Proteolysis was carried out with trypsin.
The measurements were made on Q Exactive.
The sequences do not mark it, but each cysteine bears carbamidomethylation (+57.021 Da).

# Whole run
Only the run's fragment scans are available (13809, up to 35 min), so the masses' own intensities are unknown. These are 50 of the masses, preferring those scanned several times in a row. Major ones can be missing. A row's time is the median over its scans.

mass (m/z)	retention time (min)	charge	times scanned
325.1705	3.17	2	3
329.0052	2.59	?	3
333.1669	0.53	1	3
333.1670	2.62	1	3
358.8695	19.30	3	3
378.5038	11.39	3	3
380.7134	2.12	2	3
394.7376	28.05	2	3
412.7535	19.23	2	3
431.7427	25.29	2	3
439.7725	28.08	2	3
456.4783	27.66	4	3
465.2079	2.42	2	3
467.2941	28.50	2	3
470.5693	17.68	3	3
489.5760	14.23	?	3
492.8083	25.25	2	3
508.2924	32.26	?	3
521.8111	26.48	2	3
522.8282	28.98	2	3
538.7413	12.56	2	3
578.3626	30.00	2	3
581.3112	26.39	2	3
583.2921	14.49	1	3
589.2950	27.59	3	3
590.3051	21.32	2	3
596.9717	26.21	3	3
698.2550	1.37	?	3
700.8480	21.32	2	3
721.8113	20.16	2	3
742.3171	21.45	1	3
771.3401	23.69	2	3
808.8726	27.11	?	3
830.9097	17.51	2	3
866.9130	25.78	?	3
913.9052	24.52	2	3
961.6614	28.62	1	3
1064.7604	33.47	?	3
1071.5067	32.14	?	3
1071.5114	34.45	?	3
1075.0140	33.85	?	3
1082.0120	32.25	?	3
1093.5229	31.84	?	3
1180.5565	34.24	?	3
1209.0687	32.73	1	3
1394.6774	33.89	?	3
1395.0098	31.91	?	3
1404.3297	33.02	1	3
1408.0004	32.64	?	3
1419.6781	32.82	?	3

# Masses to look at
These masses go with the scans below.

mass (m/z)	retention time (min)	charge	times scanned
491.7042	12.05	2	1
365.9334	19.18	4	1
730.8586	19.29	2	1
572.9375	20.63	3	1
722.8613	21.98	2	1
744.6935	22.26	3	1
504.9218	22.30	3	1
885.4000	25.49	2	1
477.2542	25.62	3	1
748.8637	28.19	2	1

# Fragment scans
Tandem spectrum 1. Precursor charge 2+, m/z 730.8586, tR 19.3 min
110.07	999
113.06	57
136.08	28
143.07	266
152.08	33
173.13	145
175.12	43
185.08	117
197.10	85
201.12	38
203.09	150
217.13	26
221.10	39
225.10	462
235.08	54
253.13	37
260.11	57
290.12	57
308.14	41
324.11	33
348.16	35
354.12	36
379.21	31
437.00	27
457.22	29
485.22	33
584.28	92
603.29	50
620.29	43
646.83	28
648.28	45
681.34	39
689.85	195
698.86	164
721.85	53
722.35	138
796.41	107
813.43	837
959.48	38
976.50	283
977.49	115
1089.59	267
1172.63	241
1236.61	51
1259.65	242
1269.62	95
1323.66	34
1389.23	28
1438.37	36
Peptide: HSM[Oxidation]LYPLSHGFR, very high
Peak labels:
175.12  y1
379.21  y3
603.29  y5
813.43  y7
976.50  y8
1089.59  y9
1236.61  y10
1323.66  y11
225.10  b2
485.22  b4
648.28  b5
796.41  y7-NH3
959.48  y8-NH3
1259.65  y11-CH4SO
308.14  b3-CH4SO
354.12  b3-H2O
584.28  b5-CH4SO
197.10  a2
457.22  a4
698.86  p-CH4SO 2+
721.85  p-H2O 2+
722.35  p-NH3 2+
173.13  internal-LS-CO
201.12  internal-LS
235.08  internal-SM[Oxidation]
348.16  internal-SM[Oxidation]L
110.07  immonium H
136.08  immonium Y

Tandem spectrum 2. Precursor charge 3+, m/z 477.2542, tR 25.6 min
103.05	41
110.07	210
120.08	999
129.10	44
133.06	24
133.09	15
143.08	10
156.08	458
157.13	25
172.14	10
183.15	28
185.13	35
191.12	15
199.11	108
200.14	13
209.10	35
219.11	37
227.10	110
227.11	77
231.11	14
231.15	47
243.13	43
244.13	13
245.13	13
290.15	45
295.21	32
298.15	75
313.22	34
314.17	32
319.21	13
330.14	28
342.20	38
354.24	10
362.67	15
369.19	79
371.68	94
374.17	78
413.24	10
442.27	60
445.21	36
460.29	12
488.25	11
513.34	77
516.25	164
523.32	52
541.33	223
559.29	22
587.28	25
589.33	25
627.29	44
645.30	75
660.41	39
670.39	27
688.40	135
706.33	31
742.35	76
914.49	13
Peptide: KALEVFPEFAAAH, very high
Peak labels:
156.08  y1
227.11  y2
298.15  y3
369.19  y4
516.25  y5
645.30  y6
742.35  y7
371.68  y7 2+
200.14  b2
313.22  b3
442.27  b4
541.33  b5
688.40  b6
914.49  b8
209.10  y2-H2O
627.29  y6-H2O
362.67  y7-H2O 2+
295.21  b3-H2O
523.32  b5-H2O
670.39  b6-H2O
172.14  a2
513.34  a5
660.41  a6
143.08  internal-AA
157.13  internal-AL-CO
185.13  internal-AL
191.12  internal-FA-CO
199.11  internal-PE-CO
219.11  internal-FA
227.10  internal-PE
243.13  internal-LE
245.13  internal-FP
290.15  internal-FAA
314.17  internal-ALE
342.20  internal-LEV
374.17  internal-FPE
413.24  internal-ALEV
445.21  internal-PEFA
587.28  internal-PEFAAA
110.07  immonium H
120.08  immonium F

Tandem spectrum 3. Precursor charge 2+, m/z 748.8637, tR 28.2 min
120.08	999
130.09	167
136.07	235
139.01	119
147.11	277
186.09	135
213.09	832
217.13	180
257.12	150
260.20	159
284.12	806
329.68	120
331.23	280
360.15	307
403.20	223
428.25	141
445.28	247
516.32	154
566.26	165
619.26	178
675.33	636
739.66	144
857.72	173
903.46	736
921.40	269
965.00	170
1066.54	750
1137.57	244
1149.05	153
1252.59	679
Peptide: FPDAYCNLANALK, very high
Peak labels:
147.11  y1
260.20  y2
331.23  y3
445.28  y4
516.32  y5
903.46  y8
1066.54  y9
1137.57  y10
1252.59  y11
675.33  y12 2+
360.15  b3
130.09  y1-NH3
428.25  y4-NH3
217.13  a2
186.09  internal-AN
213.09  internal-PD
257.12  internal-ANA
284.12  internal-PDA
120.08  immonium F
136.07  immonium Y

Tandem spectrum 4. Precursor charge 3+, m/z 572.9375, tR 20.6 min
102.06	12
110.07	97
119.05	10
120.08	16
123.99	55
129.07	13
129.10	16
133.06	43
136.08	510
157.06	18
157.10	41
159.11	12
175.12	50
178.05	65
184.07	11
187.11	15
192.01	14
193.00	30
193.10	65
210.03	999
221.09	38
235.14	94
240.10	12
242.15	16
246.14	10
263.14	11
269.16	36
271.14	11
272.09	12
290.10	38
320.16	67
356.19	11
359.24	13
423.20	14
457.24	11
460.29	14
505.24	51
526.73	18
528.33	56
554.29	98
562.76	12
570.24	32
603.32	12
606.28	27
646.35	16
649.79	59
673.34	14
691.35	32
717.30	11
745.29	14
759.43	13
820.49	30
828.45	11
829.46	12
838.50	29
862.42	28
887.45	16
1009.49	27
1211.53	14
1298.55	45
Peptide: VGYVSSDFGNHPTSHL, very high
Peak labels:
269.16  y2
356.19  y3
457.24  y4
554.29  y5
691.35  y6
862.42  y8
1009.49  y9
505.24  y9 2+
562.76  y10 2+
1211.53  y11
606.28  y11 2+
649.79  y12 2+
157.10  b2
320.16  b3
673.34  y6-H2O
423.20  y8-NH3 2+
129.10  a2
272.09  internal-SSD-H2O
290.10  internal-SSD
110.07  immonium H
120.08  immonium F
136.08  immonium Y

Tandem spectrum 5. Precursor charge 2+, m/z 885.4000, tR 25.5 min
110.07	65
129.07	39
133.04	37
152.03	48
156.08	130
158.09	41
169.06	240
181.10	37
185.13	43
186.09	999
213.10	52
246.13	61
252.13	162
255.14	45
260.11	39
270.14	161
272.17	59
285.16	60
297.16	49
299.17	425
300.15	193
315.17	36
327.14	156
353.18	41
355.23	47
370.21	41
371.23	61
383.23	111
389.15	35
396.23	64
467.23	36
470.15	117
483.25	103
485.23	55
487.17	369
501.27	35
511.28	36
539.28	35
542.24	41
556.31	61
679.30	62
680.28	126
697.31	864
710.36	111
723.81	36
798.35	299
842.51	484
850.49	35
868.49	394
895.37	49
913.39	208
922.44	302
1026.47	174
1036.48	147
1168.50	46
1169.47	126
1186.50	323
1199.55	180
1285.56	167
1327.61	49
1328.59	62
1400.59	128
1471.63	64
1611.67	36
Peptide: GQLADVCLDTPLCNGH, very high
Peak labels:
156.08  y1
213.10  y2
327.14  y3
487.17  y4
697.31  y6
798.35  y7
913.39  y8
1026.47  y9
1186.50  y10
1285.56  y11
1400.59  y12
1471.63  y13
186.09  b2
299.17  b3
370.21  b4
470.15  y4-NH3
680.28  y6-NH3
895.37  y8-H2O
1168.50  y10-H2O
1169.47  y10-NH3
169.06  b2-NH3
353.18  b4-NH3
467.23  b5-H2O
158.09  a2
185.13  internal-LA
260.11  internal-VC
300.15  internal-LAD
389.15  internal-CLD
542.24  internal-PLCNG
110.07  immonium H
133.04  immonium C(cam)

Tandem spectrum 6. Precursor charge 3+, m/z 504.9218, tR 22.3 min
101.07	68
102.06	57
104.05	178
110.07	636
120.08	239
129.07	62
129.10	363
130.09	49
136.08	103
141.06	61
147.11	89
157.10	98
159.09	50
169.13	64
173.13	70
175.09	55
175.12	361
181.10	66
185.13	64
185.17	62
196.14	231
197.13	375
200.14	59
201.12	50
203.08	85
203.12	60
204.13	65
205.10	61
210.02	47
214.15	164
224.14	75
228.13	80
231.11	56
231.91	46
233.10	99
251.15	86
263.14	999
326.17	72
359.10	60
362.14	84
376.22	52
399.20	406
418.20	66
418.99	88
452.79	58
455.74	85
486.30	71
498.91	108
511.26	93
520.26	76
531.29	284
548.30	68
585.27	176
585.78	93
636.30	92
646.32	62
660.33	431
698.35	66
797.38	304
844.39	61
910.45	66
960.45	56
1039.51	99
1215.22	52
Peptide: QLTMELHELQDR, very high
Peak labels:
175.12  y1
418.20  y3
531.29  y4
660.33  y5
797.38  y6
399.20  y6 2+
455.74  y7 2+
1039.51  y8
520.26  y8 2+
585.78  y9 2+
636.30  y10 2+
511.26  y8-H2O 2+
224.14  b2-H2O
326.17  b3-NH3
585.27  b5-H2O
698.35  b6-H2O
101.07  a1
214.15  a2
498.91  p-H2O 3+
205.10  internal-TM-CO
233.10  internal-TM
251.15  internal-LH
362.14  internal-TME
102.06  immonium E
104.05  immonium M
110.07  immonium H

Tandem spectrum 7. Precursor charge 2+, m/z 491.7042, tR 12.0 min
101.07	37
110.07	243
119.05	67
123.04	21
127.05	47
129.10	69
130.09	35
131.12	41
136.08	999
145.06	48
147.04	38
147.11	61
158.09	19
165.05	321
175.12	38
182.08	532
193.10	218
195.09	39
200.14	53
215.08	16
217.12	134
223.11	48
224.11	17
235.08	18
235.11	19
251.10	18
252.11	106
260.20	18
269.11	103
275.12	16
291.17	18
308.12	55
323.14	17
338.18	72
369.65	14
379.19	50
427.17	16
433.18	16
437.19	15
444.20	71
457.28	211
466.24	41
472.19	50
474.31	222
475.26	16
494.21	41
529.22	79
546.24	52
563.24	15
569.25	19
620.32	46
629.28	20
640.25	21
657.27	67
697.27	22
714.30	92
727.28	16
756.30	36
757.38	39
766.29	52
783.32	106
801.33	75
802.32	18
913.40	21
Peptide: GYNHGQGSY, very high
Peak labels:
182.08  y1
269.11  y2
472.19  b4
529.22  b5
657.27  b6
714.30  b7
801.33  b8
251.10  y2-H2O
308.12  y3-H2O
640.25  b6-NH3
697.27  b7-NH3
783.32  b8-H2O
193.10  a2
444.20  a4
629.28  a6
127.05  internal-GS-H2O
145.06  internal-GS
195.09  internal-HG
224.11  internal-NH-CO
252.11  internal-NH
323.14  internal-HGQ
437.19  internal-NHGQ
101.07  immonium Q
110.07  immonium H
136.08  immonium Y

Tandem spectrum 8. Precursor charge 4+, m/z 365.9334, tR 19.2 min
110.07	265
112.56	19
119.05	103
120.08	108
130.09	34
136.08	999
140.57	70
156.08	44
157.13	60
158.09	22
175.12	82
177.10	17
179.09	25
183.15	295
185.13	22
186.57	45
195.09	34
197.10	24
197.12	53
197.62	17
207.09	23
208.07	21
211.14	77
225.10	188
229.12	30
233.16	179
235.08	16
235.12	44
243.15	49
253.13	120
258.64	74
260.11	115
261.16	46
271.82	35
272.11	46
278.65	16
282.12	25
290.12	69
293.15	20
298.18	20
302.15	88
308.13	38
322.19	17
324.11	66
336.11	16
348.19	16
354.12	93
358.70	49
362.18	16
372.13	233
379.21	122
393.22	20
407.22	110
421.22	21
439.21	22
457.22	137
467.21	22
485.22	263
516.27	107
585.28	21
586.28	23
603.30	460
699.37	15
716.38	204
Same neutral mass as scan 1, at another charge and at about the same time. The peaks in common include scan 1's b2, b4, y1, y3 and y5.
Peptide: HSM[Oxidation]LYPLSHGFR, very high
Peak labels:
175.12  y1
322.19  y2
379.21  y3
516.27  y4
258.64  y4 2+
603.30  y5
302.15  y5 2+
716.38  y6
358.70  y6 2+
407.22  y7 2+
271.82  y7 3+
225.10  b2
372.13  b3
186.57  b3 2+
485.22  b4
158.09  y1-NH3
362.18  y3-NH3
585.28  y5-H2O
586.28  y5-NH3
293.15  y5-H2O 2+
207.09  b2-H2O
308.13  b3-CH4SO
354.12  b3-H2O
421.22  b4-CH4SO
467.21  b4-H2O
197.10  a2
457.22  a4
183.15  internal-PL-CO
195.09  internal-HG
211.14  internal-PL
235.08  internal-SM[Oxidation]
282.12  internal-SHG
298.18  internal-PLS
110.07  immonium H
120.08  immonium F
136.08  immonium Y

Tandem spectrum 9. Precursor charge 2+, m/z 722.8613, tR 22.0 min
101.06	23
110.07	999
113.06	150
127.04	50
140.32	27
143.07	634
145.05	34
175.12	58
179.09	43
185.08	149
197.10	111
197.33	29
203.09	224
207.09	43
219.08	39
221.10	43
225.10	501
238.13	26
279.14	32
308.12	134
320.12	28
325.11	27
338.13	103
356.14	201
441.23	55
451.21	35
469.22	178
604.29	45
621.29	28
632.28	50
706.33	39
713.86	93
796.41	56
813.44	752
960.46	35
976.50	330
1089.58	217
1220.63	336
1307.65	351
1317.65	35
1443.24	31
Compared with scan 1, this peptide measures about 15.99 Da lighter. Recurring here: that scan's b2, y1, y7, y8 and y9. Moved by the same mass: that scan's b4 to 469.22, b5 to 632.28, y10 to 1220.63, y11 to 1307.65.
Peptide: HSMLYPLSHGFR, very high
Peak labels:
175.12  y1
813.44  y7
976.50  y8
1089.58  y9
1220.63  y10
1307.65  y11
225.10  b2
356.14  b3
469.22  b4
632.28  b5
796.41  y7-NH3
207.09  b2-H2O
338.13  b3-H2O
451.21  b4-H2O
197.10  a2
441.23  a4
604.29  a5
713.86  p-H2O 2+
219.08  internal-SM
110.07  immonium H

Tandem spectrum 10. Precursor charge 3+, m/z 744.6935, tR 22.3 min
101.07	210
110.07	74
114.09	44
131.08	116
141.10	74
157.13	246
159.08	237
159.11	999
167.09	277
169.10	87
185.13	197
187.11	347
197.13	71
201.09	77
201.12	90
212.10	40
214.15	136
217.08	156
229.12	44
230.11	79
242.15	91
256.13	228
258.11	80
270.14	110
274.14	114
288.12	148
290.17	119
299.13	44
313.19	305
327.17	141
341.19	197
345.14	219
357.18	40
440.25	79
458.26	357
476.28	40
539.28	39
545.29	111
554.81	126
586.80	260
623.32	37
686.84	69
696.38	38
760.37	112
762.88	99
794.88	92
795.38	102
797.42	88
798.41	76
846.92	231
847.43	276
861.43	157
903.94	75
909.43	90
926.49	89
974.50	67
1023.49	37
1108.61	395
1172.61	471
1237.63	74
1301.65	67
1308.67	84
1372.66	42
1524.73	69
Peptide: SVSAADLSEAEPTLTHM[Oxidation]SITR, high
Peak labels:
476.28  y4
623.32  y5
760.37  y6
861.43  y7
974.50  y8
1172.61  y10
586.80  y10 2+
1301.65  y11
686.84  y12 2+
794.88  y14 2+
1023.49  y19 2+
187.11  b2
274.14  b3
696.38  y6-CH4SO
797.42  y7-CH4SO
1108.61  y10-CH4SO
554.81  y10-CH4SO 2+
169.10  b2-H2O
256.13  b3-H2O
327.17  b4-H2O
159.11  a2
212.10  internal-SAA-H2O
230.11  internal-SAA
258.11  internal-AAD
288.12  internal-SEA
345.14  internal-SAAD
110.07  immonium H
795.38  y14 2+ M+1

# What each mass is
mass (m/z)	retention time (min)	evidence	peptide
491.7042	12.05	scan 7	GYNHGQGSY
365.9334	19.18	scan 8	HSM[Oxidation]LYPLSHGFR
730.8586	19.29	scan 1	HSM[Oxidation]LYPLSHGFR
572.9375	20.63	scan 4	VGYVSSDFGNHPTSHL
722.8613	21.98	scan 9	HSMLYPLSHGFR
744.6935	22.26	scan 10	SVSAADLSEAEPTLTHM[Oxidation]SITR
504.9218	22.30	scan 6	QLTMELHELQDR
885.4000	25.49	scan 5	GQLADVCLDTPLCNGH
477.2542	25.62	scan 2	KALEVFPEFAAAH
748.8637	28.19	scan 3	FPDAYCNLANALK